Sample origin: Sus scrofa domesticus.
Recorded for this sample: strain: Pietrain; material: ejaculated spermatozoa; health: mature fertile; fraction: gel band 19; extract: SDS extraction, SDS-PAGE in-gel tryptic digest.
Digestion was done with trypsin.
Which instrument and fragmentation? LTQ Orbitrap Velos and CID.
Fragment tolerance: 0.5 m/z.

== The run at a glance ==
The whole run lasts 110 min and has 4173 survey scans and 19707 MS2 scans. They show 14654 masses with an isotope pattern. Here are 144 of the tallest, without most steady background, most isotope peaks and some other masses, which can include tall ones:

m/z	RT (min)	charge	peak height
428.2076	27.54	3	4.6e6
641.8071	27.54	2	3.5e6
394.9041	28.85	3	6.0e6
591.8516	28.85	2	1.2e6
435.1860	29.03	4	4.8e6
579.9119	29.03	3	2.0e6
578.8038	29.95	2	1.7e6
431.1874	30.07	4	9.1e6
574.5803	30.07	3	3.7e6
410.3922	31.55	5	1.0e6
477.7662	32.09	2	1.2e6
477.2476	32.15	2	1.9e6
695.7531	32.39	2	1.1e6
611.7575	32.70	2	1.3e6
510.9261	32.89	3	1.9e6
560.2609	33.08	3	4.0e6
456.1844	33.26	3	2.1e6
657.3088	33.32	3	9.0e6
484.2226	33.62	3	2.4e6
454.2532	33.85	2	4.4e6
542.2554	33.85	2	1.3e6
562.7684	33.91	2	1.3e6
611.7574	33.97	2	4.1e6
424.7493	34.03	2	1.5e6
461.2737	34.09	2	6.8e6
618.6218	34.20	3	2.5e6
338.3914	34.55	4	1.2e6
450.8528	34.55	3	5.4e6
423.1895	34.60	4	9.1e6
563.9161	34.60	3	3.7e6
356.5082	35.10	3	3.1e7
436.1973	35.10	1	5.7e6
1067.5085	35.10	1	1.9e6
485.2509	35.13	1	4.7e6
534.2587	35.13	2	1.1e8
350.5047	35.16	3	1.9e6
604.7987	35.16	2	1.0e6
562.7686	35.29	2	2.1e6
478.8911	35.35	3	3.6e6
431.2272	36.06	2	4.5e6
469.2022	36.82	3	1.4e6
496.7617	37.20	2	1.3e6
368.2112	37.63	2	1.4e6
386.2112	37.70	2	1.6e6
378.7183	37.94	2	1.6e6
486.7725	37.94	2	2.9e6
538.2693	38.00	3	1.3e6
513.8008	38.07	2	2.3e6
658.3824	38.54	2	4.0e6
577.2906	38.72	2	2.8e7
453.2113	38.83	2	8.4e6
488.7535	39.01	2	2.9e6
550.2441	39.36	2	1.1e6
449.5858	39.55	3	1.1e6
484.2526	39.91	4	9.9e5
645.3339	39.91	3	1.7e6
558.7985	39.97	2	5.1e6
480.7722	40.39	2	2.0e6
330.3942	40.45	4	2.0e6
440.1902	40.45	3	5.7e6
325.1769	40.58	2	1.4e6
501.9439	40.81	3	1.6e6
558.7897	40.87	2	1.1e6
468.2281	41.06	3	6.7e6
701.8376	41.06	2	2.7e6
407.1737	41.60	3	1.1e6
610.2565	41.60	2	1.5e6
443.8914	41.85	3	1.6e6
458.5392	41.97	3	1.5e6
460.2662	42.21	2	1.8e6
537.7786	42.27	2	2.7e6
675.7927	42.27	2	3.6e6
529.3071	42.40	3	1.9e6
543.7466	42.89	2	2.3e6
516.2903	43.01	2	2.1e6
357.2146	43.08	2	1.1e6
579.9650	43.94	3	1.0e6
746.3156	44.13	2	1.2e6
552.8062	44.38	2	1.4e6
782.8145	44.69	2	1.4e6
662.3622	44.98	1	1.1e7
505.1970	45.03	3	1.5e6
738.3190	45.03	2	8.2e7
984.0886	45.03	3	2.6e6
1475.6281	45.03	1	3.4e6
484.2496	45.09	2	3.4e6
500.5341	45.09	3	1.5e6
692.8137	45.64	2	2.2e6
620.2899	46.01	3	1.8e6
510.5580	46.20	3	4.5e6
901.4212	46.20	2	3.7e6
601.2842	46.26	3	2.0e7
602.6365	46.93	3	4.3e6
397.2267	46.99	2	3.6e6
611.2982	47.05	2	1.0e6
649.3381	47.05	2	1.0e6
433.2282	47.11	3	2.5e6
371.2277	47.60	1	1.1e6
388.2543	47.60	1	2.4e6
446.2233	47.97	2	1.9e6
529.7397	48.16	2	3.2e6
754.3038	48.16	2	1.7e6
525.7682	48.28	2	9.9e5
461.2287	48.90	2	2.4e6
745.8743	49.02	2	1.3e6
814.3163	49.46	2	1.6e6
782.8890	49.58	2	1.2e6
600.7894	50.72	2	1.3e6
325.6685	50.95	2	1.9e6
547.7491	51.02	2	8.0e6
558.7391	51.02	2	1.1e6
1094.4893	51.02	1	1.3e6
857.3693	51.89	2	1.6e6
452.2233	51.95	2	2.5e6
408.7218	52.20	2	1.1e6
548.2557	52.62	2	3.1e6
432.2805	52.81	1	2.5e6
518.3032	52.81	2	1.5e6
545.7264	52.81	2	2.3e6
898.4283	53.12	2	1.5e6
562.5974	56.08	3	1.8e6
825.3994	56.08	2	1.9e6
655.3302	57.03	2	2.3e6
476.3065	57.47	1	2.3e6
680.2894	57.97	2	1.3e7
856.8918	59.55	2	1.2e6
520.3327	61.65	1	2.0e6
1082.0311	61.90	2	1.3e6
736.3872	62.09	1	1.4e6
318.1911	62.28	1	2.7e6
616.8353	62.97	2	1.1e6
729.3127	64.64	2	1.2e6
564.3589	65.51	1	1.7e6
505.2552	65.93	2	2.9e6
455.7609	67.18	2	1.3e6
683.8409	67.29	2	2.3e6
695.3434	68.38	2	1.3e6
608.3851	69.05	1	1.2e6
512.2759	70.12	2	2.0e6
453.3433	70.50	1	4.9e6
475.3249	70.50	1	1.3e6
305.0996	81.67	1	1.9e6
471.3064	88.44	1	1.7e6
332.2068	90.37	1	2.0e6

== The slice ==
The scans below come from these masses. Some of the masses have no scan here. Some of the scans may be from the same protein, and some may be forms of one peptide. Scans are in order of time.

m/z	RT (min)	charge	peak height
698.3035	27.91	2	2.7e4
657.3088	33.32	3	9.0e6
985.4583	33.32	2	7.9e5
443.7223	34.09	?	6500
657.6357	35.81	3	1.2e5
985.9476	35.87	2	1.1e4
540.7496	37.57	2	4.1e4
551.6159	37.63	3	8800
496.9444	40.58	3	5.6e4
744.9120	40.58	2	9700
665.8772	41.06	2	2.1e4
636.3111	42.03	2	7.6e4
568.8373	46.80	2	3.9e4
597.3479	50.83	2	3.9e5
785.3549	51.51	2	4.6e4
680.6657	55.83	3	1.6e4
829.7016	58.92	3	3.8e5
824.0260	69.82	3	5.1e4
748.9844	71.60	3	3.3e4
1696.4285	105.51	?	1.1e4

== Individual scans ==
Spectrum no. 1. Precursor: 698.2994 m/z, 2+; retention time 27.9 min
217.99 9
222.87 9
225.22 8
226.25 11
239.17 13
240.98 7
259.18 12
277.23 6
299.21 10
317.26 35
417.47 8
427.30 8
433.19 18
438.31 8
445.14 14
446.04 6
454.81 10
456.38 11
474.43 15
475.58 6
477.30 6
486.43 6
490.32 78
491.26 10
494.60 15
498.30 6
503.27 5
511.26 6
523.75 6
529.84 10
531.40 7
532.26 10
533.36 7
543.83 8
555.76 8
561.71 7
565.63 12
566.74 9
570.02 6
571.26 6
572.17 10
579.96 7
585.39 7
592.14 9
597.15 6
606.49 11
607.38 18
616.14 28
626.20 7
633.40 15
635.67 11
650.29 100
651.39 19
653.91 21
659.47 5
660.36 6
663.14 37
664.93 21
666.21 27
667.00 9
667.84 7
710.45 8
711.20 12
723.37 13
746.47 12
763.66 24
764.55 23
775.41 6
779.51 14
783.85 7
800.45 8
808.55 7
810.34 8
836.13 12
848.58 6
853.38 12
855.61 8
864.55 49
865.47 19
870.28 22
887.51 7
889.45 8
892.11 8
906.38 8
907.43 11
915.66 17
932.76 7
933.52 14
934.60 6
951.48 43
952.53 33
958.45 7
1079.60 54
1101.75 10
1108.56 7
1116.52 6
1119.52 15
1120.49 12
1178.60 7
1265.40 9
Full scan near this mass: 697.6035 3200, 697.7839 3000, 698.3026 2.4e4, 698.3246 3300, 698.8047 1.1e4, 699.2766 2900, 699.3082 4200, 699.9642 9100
Likeliest peptide: GC(cam)VQSTLC(cam)GREE
Estimated confidence: good, 90%
Source protein: Sperm acrosome associated 4 (SPACA4, D5K890)
Ions assigned:
b2	217.99
y2-H2O	259.18
y2	277.23
b3-H2O	299.21
b3	317.26
b4-H2O	427.30
y3	433.19
b4	445.14
b4 M+1	446.04
y4	490.32
y4 M+1	491.26
b5	532.26
b6	633.40
y5	650.29
y5 M+1	651.39
b7	746.47
y6	763.66
y7	864.55
y7 M+1	865.47
b8-NH3	889.45
b8	906.38
y8-H2O	933.52
y8	951.48
y8 M+1	952.53
y9	1079.60
b10	1119.52
b10 M+1	1120.49
y10	1178.60

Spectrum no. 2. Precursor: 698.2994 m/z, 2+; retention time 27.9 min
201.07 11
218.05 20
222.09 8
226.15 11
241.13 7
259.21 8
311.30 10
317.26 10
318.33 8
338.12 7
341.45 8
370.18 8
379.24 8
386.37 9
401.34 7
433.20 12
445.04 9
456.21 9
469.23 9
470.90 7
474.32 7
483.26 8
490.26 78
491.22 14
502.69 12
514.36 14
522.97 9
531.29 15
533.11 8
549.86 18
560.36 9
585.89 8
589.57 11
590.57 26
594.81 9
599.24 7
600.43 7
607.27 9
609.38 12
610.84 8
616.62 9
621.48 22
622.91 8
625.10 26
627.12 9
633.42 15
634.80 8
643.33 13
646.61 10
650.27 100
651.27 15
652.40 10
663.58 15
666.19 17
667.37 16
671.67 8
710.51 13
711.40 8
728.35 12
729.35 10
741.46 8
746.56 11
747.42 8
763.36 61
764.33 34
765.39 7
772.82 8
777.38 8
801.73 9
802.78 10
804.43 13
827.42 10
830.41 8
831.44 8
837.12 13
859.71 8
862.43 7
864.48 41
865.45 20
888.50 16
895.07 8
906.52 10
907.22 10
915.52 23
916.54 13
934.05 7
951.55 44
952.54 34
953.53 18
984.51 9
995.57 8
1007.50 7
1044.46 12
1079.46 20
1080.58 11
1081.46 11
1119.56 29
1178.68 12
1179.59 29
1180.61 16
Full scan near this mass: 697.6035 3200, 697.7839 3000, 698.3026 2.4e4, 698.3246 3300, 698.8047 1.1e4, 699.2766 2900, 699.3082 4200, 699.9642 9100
Same precursor as scan 1 and at about the same time. Recurring here: that scan's y3, y4, y5, y6, y7, y8, y9 and y10.
Likeliest peptide: GC(cam)VQSTLC(cam)GREE
Estimated confidence: good, 90%
Source protein: Sperm acrosome associated 4 (SPACA4, D5K890)
Ions assigned:
b2	218.05
y2-H2O	259.21
b3	317.26
y3	433.20
y4	490.26
y4 M+1	491.22
y5	650.27
y5 M+1	651.27
b7-H2O	728.35
y6	763.36
y6 M+1	764.33
y7	864.48
y7 M+1	865.45
b8	906.52
y8	951.55
y8 M+1	952.54
y9	1079.46
y9 M+1	1080.58
b10	1119.56
y10	1178.68

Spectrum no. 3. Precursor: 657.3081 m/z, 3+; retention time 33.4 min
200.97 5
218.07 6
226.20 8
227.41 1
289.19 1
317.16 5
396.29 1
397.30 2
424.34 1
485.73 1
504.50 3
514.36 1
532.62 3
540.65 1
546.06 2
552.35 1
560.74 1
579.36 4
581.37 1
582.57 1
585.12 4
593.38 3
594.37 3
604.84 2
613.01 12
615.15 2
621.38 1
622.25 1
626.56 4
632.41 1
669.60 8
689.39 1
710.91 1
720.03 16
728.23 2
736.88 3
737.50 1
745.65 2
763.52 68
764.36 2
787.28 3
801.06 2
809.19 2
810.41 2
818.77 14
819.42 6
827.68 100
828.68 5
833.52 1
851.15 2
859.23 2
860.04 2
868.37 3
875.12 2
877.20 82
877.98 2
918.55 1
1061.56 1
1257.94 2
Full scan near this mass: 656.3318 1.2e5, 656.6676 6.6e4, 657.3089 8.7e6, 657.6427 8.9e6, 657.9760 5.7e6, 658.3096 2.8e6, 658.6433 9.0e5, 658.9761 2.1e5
Likeliest peptide: GC(cam)VQSTLC(cam)GREEPVSYK
Estimated confidence: firm, 99%
Source protein: Sperm acrosome associated 4 (SPACA4, D5K890)
Ions assigned:
b2	218.07
b3	317.16
y8++	504.50
y15+++	585.12
y5	593.38
y10++	613.01
b6-H2O	615.15
y11++	669.60
y12++	720.03
b7-H2O	728.23
y13++	763.52
b14++	787.28
y14-H2O++ or y14-NH3++	818.77
y14++	827.68
y15++	877.20

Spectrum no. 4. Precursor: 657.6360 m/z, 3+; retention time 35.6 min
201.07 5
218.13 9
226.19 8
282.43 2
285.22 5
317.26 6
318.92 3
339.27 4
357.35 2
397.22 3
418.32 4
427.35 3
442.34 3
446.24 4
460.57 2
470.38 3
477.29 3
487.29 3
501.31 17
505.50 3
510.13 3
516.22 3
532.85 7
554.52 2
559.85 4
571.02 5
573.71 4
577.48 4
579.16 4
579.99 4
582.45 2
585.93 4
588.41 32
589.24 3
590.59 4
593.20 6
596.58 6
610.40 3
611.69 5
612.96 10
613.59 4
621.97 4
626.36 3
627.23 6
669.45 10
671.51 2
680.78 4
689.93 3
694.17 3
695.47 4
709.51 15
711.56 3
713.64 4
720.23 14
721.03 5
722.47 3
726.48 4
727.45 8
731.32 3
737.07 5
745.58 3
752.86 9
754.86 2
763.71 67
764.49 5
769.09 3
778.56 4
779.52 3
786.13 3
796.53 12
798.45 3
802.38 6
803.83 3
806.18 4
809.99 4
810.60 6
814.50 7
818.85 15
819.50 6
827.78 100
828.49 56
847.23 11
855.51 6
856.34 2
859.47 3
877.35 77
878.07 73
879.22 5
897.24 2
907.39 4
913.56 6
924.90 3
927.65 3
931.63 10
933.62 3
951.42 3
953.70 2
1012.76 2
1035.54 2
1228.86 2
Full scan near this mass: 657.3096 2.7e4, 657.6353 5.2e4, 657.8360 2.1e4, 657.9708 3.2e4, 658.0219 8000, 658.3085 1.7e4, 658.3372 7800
Relative to scan 3, this peptide measures about 0.98 Da heavier. Shared peaks include that scan's b2, b3, y10++, y11++, y12++, y13++, y14++ and y15++.
Likeliest peptide: GC(cam)VQ(deam)STLC(cam)GREEPVSYK
Estimated confidence: good, 90%
Source protein: Sperm acrosome associated 4 (SPACA4, D5K890)
Ions assigned:
b2	218.13
b3	317.26
y3	397.22
b4	446.24
y10++	612.96
y11++	669.45
y12++	720.23
y6	722.47
y13++	763.71
y14-H2O++	818.85
y14++	827.78
y15++	877.35
b8	907.39

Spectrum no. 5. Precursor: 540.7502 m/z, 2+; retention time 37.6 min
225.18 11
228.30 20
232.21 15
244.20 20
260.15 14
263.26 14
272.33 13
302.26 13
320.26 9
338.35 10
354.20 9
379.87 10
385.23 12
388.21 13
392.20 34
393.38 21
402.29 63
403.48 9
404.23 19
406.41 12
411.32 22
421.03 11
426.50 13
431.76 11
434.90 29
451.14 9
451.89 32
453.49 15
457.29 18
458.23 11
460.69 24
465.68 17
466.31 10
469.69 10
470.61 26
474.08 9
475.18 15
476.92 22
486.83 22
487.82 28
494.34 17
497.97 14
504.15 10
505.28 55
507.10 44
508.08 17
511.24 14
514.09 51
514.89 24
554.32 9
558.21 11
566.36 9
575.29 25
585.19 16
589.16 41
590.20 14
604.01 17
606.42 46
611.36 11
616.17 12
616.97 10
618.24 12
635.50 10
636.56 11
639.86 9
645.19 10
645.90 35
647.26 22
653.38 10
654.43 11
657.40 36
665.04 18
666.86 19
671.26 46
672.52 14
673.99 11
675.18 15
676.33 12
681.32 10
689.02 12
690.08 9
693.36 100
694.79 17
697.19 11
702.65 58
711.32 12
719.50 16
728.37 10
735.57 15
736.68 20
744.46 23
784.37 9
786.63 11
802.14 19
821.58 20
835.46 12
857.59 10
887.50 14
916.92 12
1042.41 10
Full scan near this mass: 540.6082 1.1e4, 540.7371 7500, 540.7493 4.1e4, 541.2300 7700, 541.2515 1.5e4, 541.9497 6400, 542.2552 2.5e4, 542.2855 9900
Likeliest peptide: C(cam)VQSTLC(cam)GR
Estimated confidence: firm, 99%
Source protein: Sperm acrosome associated 4 (SPACA4, D5K890)
Ions assigned:
y2 or a2	232.21
b2	260.15
b3	388.21
y3	392.20
b4-H2O	457.29
b4	475.18
y4	505.28
b5-H2O	558.21
y5	606.42
b6-H2O	671.26
y6	693.36

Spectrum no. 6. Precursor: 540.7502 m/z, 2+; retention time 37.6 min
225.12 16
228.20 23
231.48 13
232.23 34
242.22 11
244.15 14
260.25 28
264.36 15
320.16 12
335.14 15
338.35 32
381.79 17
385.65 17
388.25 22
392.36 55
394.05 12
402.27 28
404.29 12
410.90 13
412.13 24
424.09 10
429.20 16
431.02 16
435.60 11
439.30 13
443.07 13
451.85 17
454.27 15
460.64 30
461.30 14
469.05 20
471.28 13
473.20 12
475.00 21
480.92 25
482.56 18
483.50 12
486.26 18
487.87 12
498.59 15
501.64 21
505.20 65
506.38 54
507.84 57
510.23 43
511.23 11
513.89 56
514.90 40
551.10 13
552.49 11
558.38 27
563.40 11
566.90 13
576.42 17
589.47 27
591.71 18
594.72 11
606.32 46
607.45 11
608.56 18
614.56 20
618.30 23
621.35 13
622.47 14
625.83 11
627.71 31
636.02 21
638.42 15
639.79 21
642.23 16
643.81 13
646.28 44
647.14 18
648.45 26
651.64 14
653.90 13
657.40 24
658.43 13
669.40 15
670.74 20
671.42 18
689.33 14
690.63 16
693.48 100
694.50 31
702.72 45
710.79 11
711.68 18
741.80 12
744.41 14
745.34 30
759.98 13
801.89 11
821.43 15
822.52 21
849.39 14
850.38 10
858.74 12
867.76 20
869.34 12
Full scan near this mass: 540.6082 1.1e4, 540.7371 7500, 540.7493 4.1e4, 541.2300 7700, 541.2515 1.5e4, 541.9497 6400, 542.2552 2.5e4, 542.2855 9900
The same precursor as scan 5 and at about the same time. The peaks in common include that scan's b2, b3, y3, y4, y5 and y6.
Likeliest peptide: C(cam)VQSTLC(cam)GR
Estimated confidence: firm, 99%
Source protein: Sperm acrosome associated 4 (SPACA4, D5K890)
Ions assigned:
y2 or a2	232.23
b2-H2O	242.22
b2	260.25
b3	388.25
y3	392.36
y4	505.20
b5-H2O	558.38
b5	576.42
y5	606.32
y5 M+1	607.45
b6-H2O	671.42
b6	689.33
y6	693.48
y6 M+1	694.50
y7	821.43
b7	849.39

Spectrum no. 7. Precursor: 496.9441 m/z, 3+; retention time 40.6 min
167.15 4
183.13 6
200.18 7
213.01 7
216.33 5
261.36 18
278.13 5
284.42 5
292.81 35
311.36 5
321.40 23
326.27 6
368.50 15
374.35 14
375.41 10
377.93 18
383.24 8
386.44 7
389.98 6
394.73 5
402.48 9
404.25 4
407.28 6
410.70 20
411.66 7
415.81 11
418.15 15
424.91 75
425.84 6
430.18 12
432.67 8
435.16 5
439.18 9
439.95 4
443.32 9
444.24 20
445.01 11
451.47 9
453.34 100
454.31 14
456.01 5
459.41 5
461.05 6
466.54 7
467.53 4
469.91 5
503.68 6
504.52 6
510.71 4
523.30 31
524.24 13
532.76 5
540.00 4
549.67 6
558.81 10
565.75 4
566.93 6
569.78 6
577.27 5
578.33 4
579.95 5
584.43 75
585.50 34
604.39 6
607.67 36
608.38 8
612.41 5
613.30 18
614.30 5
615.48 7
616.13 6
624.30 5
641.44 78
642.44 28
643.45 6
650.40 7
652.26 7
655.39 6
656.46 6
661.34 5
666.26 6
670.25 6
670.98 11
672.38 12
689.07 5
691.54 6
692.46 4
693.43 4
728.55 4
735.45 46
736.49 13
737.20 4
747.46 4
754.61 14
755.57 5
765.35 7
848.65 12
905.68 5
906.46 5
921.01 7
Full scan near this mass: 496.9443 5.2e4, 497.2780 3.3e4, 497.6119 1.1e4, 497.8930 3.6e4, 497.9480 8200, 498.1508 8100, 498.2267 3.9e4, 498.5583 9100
Likeliest peptide: TGHGVAPDIGPIINK
Estimated confidence: firm, 99%
Source protein: Sperm acrosome associated 4 (SPACA4, D5K890)
Ions assigned:
y2	261.36
y5++	292.81
y6++	321.40
b8++	368.50
y3	374.35
y7++	377.93
b9-H2O++	415.81
b9++	424.91
b10++	453.34
b6	523.30
b6 M+1	524.24
y5	584.43
y5 M+1	585.50
y6	641.44
y6 M+1	642.44
b8	735.45
b8 M+1	736.49
y7	754.61
y7 M+1	755.57
b9	848.65

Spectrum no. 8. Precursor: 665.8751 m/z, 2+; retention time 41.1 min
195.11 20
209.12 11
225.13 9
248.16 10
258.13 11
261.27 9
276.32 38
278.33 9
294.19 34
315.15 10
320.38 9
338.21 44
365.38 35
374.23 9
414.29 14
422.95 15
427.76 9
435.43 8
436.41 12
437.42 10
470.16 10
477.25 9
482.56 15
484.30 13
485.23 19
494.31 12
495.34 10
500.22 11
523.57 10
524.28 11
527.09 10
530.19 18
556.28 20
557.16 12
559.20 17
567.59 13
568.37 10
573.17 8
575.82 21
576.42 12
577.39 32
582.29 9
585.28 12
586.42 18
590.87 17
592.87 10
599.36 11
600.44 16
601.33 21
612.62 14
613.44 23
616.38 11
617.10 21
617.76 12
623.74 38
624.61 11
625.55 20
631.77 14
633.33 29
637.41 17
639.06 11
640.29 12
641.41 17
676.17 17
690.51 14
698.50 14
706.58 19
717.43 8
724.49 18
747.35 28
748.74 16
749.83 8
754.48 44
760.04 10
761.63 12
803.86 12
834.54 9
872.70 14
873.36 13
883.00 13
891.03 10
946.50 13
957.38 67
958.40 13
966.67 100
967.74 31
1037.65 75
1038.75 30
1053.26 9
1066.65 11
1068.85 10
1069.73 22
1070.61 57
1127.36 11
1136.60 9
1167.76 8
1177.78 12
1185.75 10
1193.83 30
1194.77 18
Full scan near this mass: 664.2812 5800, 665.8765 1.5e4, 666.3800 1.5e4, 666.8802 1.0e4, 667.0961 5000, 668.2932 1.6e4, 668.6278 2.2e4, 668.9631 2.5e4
Relative to scan 7, this peptide measures about 158.07 Da lighter. Recurring here: that scan's y2, y3, y6 and y7. Shifted by that mass: that scan's b6 to 365.38 (b4 here), b8 to 577.39 (b6 here), b9 to 690.51 (b7 here).
Likeliest peptide: HGVAPDIGPIINK
Estimated confidence: firm, 99%
Source protein: Sperm acrosome associated 4 (SPACA4, D5K890)
Ions assigned:
b2	195.11
y2	261.27
b3-H2O	276.32
b3	294.19
b4	365.38
y3	374.23
y8++	435.43
b6-H2O	559.20
b6	577.39
y6	641.41
b7	690.51
b8	747.35
y7	754.48
b10	957.38
b10 M+1	958.40
y9	966.67
y9 M+1	967.74
y10	1037.65
y10 M+1	1038.75
b11	1070.61
y11	1136.60
y12	1193.83
y12 M+1	1194.77

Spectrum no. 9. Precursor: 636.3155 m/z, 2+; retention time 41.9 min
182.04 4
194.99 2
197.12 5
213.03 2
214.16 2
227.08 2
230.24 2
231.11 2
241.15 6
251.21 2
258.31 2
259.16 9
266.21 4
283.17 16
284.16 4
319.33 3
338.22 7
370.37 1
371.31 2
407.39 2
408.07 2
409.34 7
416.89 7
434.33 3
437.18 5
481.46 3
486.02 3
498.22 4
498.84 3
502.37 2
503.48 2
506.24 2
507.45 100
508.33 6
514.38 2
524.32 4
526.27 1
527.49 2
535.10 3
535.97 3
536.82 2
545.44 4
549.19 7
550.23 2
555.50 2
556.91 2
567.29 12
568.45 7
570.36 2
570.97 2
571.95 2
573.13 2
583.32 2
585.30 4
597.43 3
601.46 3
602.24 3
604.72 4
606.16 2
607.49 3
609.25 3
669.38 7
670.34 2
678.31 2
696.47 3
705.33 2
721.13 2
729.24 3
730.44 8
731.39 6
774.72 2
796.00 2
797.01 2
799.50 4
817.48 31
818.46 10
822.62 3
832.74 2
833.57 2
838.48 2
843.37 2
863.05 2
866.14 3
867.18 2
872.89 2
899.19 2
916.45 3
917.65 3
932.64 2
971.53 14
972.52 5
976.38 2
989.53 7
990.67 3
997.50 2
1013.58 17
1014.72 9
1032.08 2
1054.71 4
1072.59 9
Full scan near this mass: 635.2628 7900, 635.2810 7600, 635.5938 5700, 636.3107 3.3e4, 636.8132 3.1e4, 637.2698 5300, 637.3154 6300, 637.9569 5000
Likeliest peptide: EEPVSYKGVTY
Estimated confidence: good, 90%
Source protein: Sperm acrosome associated 4 (SPACA4, D5K890)
Ions assigned:
y1	182.04
a2	231.11
b2-H2O	241.15
b2	259.16
y2	283.17
b3-H2O	338.22
b4-H2O	437.18
y9++	507.45
b5-H2O	524.32
y5	567.29
b6	705.33
y6	730.44
y7-H2O	799.50
y7	817.48
y7 M+1	818.46
y8	916.45
b9-H2O	971.53
b9	989.53
b9 M+1	990.67
y9	1013.58
y9 M+1	1014.72
b10-H2O	1072.59

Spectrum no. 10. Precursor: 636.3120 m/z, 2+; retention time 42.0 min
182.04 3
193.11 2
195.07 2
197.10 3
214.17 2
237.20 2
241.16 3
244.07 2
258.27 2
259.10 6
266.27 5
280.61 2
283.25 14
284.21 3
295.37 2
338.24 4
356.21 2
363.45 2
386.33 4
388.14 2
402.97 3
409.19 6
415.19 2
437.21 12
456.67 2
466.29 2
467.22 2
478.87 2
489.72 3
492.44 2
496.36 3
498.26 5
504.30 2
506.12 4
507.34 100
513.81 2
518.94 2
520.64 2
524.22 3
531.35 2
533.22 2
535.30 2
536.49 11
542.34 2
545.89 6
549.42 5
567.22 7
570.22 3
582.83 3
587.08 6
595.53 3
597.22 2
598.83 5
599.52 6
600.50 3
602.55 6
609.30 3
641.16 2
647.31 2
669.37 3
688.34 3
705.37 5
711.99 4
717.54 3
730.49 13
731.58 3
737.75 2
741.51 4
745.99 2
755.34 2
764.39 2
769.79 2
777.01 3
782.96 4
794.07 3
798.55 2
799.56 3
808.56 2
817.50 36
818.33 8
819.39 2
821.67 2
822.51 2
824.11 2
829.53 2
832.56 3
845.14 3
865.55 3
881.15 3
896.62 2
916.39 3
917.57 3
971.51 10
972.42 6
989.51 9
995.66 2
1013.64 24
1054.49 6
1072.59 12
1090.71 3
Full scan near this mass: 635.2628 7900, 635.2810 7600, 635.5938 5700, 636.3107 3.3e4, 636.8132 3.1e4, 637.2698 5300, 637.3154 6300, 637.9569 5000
Same precursor as scan 9 and at about the same time. The peaks in common include that scan's b2, b6, b9, y2, y6, y7, y9 and y9++.
Likeliest peptide: EEPVSYKGVTY
Estimated confidence: firm, 99%
Source protein: Sperm acrosome associated 4 (SPACA4, D5K890)
Ions assigned:
b2-H2O	241.16
b2	259.10
y2	283.25
b3-H2O	338.24
b3	356.21
b4-H2O	437.21
y9++	507.34
b5-H2O	524.22
b5	542.34
y5-H2O	549.42
b6	705.37
y6	730.49
y6 M+1	731.58
y7-H2O	799.56
y7	817.50
y7 M+1	818.33
b9-H2O	971.51
b9-H2O M+1	972.42
b9	989.51
y9	1013.64
b10-H2O	1072.59
b10	1090.71

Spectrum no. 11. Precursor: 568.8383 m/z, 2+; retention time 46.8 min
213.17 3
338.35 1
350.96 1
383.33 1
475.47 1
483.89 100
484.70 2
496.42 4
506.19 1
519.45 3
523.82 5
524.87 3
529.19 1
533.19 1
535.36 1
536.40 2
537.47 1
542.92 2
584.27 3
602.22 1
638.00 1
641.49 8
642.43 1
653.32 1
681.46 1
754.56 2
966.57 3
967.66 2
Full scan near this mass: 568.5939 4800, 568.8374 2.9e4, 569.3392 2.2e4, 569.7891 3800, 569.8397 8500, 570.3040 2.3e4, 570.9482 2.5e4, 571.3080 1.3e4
Compared with scan 8, the neutral mass is about 194.07 Da lighter. The peaks in common include that scan's y6, y7 and y9. Moved by the same mass: that scan's b7 to 496.42 (b5 here).
Likeliest peptide: VAPDIGPIINK
Estimated confidence: firm, 99%
Source protein: Sperm acrosome associated 4 (SPACA4, D5K890)
Ions assigned:
y9++	483.89
b5	496.42
y10++	519.45
b6-NH3	536.40
y5	584.27
y6	641.49
y6 M+1	642.43
y7	754.56
y9	966.57
y9 M+1	967.66

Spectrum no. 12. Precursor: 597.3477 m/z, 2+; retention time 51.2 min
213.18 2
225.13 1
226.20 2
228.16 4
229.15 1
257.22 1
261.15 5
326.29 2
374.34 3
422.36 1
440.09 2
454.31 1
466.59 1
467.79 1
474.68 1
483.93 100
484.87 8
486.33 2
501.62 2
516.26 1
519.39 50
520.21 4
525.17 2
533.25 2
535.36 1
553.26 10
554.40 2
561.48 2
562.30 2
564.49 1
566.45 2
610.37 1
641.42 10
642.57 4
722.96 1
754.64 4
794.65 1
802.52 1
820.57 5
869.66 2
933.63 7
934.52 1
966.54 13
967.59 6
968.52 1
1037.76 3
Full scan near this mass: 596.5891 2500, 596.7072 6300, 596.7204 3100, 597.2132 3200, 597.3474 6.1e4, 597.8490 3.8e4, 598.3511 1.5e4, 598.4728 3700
Compared with scan 11, this peptide measures about 57.02 Da heavier. The peaks in common include scan 11's y6, y7, y9, y9++ and y10++. Moved by the same mass: scan 11's b5 to 553.26 (b6 here).
Likeliest peptide: GVAPDIGPIINK
Estimated confidence: firm, 99%
Source protein: Sperm acrosome associated 4 (SPACA4, D5K890)
Ions assigned:
b3	228.16
y2	261.15
y3	374.34
y9++	483.93
y10++	519.39
b6	553.26
b6 M+1	554.40
y6	641.42
y6 M+1	642.57
y7	754.64
b9	820.57
y8	869.66
b10	933.63
b10 M+1	934.52
y9	966.54
y9 M+1	967.59
y10	1037.76

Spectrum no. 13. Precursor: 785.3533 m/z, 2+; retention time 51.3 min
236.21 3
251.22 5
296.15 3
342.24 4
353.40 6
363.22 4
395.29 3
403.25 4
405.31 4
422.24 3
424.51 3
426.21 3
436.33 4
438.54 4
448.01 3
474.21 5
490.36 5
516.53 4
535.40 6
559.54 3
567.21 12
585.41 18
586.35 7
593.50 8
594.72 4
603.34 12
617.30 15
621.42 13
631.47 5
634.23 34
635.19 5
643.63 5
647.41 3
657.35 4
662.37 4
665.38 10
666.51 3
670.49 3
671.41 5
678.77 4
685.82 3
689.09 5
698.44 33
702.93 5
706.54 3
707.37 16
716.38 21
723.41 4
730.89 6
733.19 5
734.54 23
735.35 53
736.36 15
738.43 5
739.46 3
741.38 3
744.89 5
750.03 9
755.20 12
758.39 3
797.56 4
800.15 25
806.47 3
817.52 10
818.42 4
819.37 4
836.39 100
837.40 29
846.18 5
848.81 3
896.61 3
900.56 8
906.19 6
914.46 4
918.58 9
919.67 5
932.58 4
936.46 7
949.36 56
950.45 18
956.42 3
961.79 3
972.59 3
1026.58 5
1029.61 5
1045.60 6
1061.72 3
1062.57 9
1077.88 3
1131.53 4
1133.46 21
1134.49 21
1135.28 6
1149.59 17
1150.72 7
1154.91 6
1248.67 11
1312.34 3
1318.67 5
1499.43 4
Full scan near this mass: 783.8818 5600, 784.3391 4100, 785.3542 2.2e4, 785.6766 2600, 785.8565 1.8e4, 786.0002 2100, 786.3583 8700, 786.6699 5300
Likeliest peptide: GVTYSLITTC(cam)C(cam)TGH
Estimated confidence: firm, 99%
Source protein: Sperm acrosome associated 4 (SPACA4, D5K890)
Ions assigned:
b4-H2O	403.25
y4	474.21
b5-H2O	490.36
a6	593.50
b6-H2O	603.34
y5-NH3	617.30
b6	621.42
y5	634.23
y5 M+1	635.19
y12-H2O++	698.44
a7	706.54
y12++	707.37
b7-H2O	716.38
b7	734.54
y6	735.35
y6 M+1	736.36
b8-H2O	817.52
y7	836.39
y7 M+1	837.40
b9-H2O	918.58
b9-H2O M+1	919.67
y8	949.36
y8 M+1	950.45
y9	1062.57
y10-H2O	1131.53
y10	1149.59
y10 M+1	1150.72

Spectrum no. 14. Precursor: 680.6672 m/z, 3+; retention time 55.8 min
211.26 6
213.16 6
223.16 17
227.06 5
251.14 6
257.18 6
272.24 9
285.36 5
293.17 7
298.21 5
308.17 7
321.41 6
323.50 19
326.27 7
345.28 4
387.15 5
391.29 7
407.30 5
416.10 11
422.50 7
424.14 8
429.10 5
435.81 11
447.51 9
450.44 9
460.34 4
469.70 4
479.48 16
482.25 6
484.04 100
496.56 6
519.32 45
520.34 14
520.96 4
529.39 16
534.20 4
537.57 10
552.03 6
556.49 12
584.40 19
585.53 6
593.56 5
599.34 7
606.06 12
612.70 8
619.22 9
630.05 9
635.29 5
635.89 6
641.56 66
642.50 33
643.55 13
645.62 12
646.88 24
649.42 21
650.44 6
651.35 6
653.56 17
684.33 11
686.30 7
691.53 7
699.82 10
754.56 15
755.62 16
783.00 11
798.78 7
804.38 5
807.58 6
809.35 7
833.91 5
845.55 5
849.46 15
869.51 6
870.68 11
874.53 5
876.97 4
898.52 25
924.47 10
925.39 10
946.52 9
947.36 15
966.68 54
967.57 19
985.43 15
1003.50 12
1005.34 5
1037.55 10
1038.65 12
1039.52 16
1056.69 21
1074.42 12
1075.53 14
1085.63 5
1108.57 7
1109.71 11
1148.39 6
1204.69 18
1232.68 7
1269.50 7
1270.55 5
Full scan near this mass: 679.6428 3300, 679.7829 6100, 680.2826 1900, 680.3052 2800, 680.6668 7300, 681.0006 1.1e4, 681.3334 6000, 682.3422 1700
Relative to scan 7, the neutral mass is about 551.17 Da heavier. Recurring here: that scan's y5, y6 and y7. Shifted by that mass: that scan's b6 to 1074.42 (b10 here).
Likeliest peptide: EDC(cam)FTGHGVAPDIGPIINK
Estimated confidence: firm, 99%
Source protein: Sperm acrosome associated 4 (SPACA4, D5K890)
Ions assigned:
b2-H2O	227.06
b3-H2O	387.15
y9++	484.04
y10++	519.32
b4-H2O	534.20
y5	584.40
y5 M+1	585.53
y6	641.56
y6 M+1	642.50
y7	754.56
y8	869.51
y17++	898.52
y9	966.68
y9 M+1	967.57
b9	1003.50
y10	1037.55
b10	1074.42

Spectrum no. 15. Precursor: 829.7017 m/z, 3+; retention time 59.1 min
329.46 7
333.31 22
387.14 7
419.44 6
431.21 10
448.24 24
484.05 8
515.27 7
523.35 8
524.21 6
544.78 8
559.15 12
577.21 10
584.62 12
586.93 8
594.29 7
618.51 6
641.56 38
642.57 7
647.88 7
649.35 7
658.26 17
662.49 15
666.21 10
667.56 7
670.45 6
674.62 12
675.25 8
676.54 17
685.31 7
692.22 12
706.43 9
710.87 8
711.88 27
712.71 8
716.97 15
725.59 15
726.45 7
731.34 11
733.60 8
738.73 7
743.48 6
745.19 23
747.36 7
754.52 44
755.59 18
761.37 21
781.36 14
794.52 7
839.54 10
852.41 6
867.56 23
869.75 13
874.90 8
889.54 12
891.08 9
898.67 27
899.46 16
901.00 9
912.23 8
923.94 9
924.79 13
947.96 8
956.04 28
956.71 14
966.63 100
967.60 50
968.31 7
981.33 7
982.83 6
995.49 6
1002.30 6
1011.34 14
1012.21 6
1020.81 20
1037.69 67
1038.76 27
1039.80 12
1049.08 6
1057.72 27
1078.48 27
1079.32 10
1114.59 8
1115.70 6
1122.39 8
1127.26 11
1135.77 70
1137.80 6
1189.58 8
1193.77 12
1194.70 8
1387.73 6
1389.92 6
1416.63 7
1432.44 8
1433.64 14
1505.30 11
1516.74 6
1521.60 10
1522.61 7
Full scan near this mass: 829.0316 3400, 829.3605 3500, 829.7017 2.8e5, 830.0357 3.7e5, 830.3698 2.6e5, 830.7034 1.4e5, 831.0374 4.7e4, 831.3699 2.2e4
Relative to scan 14, this peptide measures about 447.10 Da heavier. The peaks in common include scan 14's y6, y7, y8, y9, y9++, y10 and y17++. Shifted by that mass: that scan's b10 to 1521.60 (b14 here).
Likeliest peptide: C(cam)GDDEDC(cam)FTGHGVAPDIGPIINK
Estimated confidence: firm, 99%
Source protein: Sperm acrosome associated 4 (SPACA4, D5K890)
Ions assigned:
b3	333.31
b4	448.24
y9++	484.05
b5-H2O	559.15
b5	577.21
y6	641.56
y6 M+1	642.57
b11++	647.88
y13++	666.21
b12++	676.54
b6	692.22
b13-H2O++	716.97
y15++	745.19
y7	754.52
y7 M+1	755.59
b14++	761.37
b7	852.41
b16++	867.56
y8	869.75
y17-H2O++	889.54
y17++	898.67
b17++	923.94
y18++	956.04
y9	966.63
y9 M+1	967.60
b8-H2O	981.33
y19++	1020.81
y10	1037.69
y10 M+1	1038.76
b20++	1057.72
y20++	1078.48
y21++	1135.77
y12	1193.77
y12 M+1	1194.70
y14	1387.73
b14	1521.60
b14 M+1	1522.61

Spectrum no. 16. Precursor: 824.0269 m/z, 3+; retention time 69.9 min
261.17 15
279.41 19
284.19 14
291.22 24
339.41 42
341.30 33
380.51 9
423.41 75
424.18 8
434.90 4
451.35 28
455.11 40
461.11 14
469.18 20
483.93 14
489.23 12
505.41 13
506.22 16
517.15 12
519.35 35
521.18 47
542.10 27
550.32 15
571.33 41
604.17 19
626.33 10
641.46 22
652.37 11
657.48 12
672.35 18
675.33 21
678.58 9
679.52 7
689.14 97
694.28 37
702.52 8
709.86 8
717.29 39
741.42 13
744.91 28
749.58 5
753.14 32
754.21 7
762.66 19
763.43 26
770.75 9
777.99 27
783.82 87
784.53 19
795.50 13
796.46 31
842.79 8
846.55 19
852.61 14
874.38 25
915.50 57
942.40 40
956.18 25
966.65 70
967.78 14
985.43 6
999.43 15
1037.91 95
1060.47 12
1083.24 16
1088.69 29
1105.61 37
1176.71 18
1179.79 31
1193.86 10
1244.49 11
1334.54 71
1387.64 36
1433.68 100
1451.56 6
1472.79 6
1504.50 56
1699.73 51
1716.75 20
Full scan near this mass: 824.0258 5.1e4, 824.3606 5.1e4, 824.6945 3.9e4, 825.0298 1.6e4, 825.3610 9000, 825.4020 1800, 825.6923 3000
Compared with scan 15, this peptide measures about 17.02 Da lighter. The peaks in common include scan 15's y6, y9, y9++, y10, y12, y14, y15++ and y18++. Moved by the same mass, divided by the ion's charge: that scan's b6 to 675.33, b14 to 1504.50, b14++ to 753.14, b17++ to 915.50.
Likeliest peptide: C(pyrocam)GDDEDC(cam)FTGHGVAPDIGPIINK
Estimated confidence: fair, 70%
Source protein: Sperm acrosome associated 4 (SPACA4, D5K890), if the peptide is right
Ions assigned:
y2	261.17
y9++	483.93
y10++	519.35
y6	641.46
b6	675.33
y14++	694.28
b13++	717.29
y15++	744.91
b14++	753.14
y8-NH3	852.61
b17++	915.50
y18++	956.18
y9	966.65
y9 M+1	967.78
y10	1037.91
b9	1083.24
b21++	1105.61
y12-NH3	1176.71
y12	1193.86
b12	1334.54
y14	1387.64
b13	1433.68
b14	1504.50
b16	1716.75

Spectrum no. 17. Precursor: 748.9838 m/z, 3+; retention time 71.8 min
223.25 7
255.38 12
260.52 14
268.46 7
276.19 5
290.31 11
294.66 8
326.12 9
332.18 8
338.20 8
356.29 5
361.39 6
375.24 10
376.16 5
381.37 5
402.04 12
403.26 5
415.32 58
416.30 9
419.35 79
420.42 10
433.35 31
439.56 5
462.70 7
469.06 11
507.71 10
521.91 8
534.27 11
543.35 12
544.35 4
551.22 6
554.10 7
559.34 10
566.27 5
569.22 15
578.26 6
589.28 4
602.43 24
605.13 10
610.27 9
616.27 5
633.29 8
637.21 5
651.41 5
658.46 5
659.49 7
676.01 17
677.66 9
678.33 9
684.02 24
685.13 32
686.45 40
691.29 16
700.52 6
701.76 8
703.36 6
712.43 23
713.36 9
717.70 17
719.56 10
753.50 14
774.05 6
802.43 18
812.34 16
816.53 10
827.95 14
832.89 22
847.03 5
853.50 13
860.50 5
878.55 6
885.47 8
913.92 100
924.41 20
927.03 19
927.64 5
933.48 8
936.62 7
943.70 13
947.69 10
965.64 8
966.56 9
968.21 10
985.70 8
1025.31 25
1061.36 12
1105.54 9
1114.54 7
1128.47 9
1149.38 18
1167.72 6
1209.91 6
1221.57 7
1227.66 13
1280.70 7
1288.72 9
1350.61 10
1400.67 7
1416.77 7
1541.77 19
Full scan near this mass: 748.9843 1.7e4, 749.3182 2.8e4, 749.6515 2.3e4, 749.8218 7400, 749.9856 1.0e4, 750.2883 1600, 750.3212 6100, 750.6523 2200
Likeliest peptide: DC(cam)VFC(cam)ELTDSATC(cam)PGIPM(ox)R
Estimated confidence: fair, 65%
Not ruled out: DC(cam)VFC(cam)ELTDSATC(cam)PGIP(ox)MR, speculative, 5%
Too few site-determining ions to place the modification firmly.
Source protein: Sperm acrosome associated 4 (SPACA4, D5K890), if the peptide is right
Ions assigned for the leading candidate:
b2	276.19
b3	375.24
y3	419.35
y3 M+1	420.42
y5	589.28
y6	686.45
b12++	700.52
y13++	717.70
b16++	913.92
b7	924.41
y8	947.69
y17++	985.70
b8	1025.31
y10	1105.54
b10	1227.66
y13-H2O	1416.77

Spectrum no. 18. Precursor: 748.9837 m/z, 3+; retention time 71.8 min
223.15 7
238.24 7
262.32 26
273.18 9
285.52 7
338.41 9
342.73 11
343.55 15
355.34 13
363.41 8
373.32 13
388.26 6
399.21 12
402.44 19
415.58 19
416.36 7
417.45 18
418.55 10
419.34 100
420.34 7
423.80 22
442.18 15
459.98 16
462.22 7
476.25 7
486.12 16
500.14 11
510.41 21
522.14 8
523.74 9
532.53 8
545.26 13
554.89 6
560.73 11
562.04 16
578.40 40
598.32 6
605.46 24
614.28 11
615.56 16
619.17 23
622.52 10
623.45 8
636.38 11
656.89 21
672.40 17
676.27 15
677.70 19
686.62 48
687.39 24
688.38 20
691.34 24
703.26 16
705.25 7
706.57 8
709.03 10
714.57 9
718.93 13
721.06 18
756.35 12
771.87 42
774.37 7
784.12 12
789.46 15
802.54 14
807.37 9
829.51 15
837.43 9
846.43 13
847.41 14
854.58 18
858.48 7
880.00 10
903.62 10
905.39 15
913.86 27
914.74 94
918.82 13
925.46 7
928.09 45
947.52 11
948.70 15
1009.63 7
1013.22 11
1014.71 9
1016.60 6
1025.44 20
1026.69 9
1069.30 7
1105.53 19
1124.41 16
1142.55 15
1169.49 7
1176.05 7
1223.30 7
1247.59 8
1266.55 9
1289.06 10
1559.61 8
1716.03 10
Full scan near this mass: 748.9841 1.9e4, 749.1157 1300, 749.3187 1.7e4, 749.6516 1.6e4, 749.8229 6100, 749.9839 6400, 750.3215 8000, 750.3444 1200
Likeliest peptide: DC(cam)VFC(cam)ELTDSATC(cam)PGIPM(ox)R
Estimated confidence: speculative, 35%
Source protein: Sperm acrosome associated 4 (SPACA4, D5K890), if the peptide is right
Ions assigned:
y3	419.34
y3 M+1	420.34
y7++	423.80
b4	522.14
y4	532.53
b10-H2O++	605.46
b10++	614.28
y6	686.62
y7	846.43
b16++	913.86
y8	947.52
b8	1025.44
y10	1105.53
b13	1559.61

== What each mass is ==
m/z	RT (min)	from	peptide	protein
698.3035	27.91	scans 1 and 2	GC(cam)VQSTLC(cam)GREE	SPACA4
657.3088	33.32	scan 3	GC(cam)VQSTLC(cam)GREEPVSYK	SPACA4
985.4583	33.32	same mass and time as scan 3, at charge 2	GC(cam)VQSTLC(cam)GREEPVSYK	SPACA4
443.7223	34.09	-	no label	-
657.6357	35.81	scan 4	GC(cam)VQ(deam)STLC(cam)GREEPVSYK	SPACA4
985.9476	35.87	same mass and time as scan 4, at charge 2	GC(cam)VQ(deam)STLC(cam)GREEPVSYK	SPACA4
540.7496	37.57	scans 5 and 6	C(cam)VQSTLC(cam)GR	SPACA4
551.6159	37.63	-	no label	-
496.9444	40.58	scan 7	TGHGVAPDIGPIINK	SPACA4
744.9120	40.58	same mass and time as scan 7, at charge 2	TGHGVAPDIGPIINK	SPACA4
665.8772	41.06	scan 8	HGVAPDIGPIINK	SPACA4
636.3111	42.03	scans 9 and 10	EEPVSYKGVTY	SPACA4
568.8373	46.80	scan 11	VAPDIGPIINK	SPACA4
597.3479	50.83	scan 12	GVAPDIGPIINK	SPACA4
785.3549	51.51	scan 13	GVTYSLITTC(cam)C(cam)TGH	SPACA4
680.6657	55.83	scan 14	EDC(cam)FTGHGVAPDIGPIINK	SPACA4
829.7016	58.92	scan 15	C(cam)GDDEDC(cam)FTGHGVAPDIGPIINK	SPACA4
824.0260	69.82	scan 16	C(pyrocam)GDDEDC(cam)FTGHGVAPDIGPIINK (uncertain)	SPACA4, if the peptide is right
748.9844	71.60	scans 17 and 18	DC(cam)VFC(cam)ELTDSATC(cam)PGIPM(ox)R (uncertain)	SPACA4, if the peptide is right
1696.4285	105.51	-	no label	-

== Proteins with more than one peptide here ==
- Scans 1, 2, 3, 4, 5, 6, 7, 8, 9, 10, 11, 12, 13, 14 and 15: 11 peptides of Sperm acrosome associated 4 (SPACA4, D5K890). These scans cover residues 41-94 of its 126 residues. Scans 16, 17 and 18 may belong here too.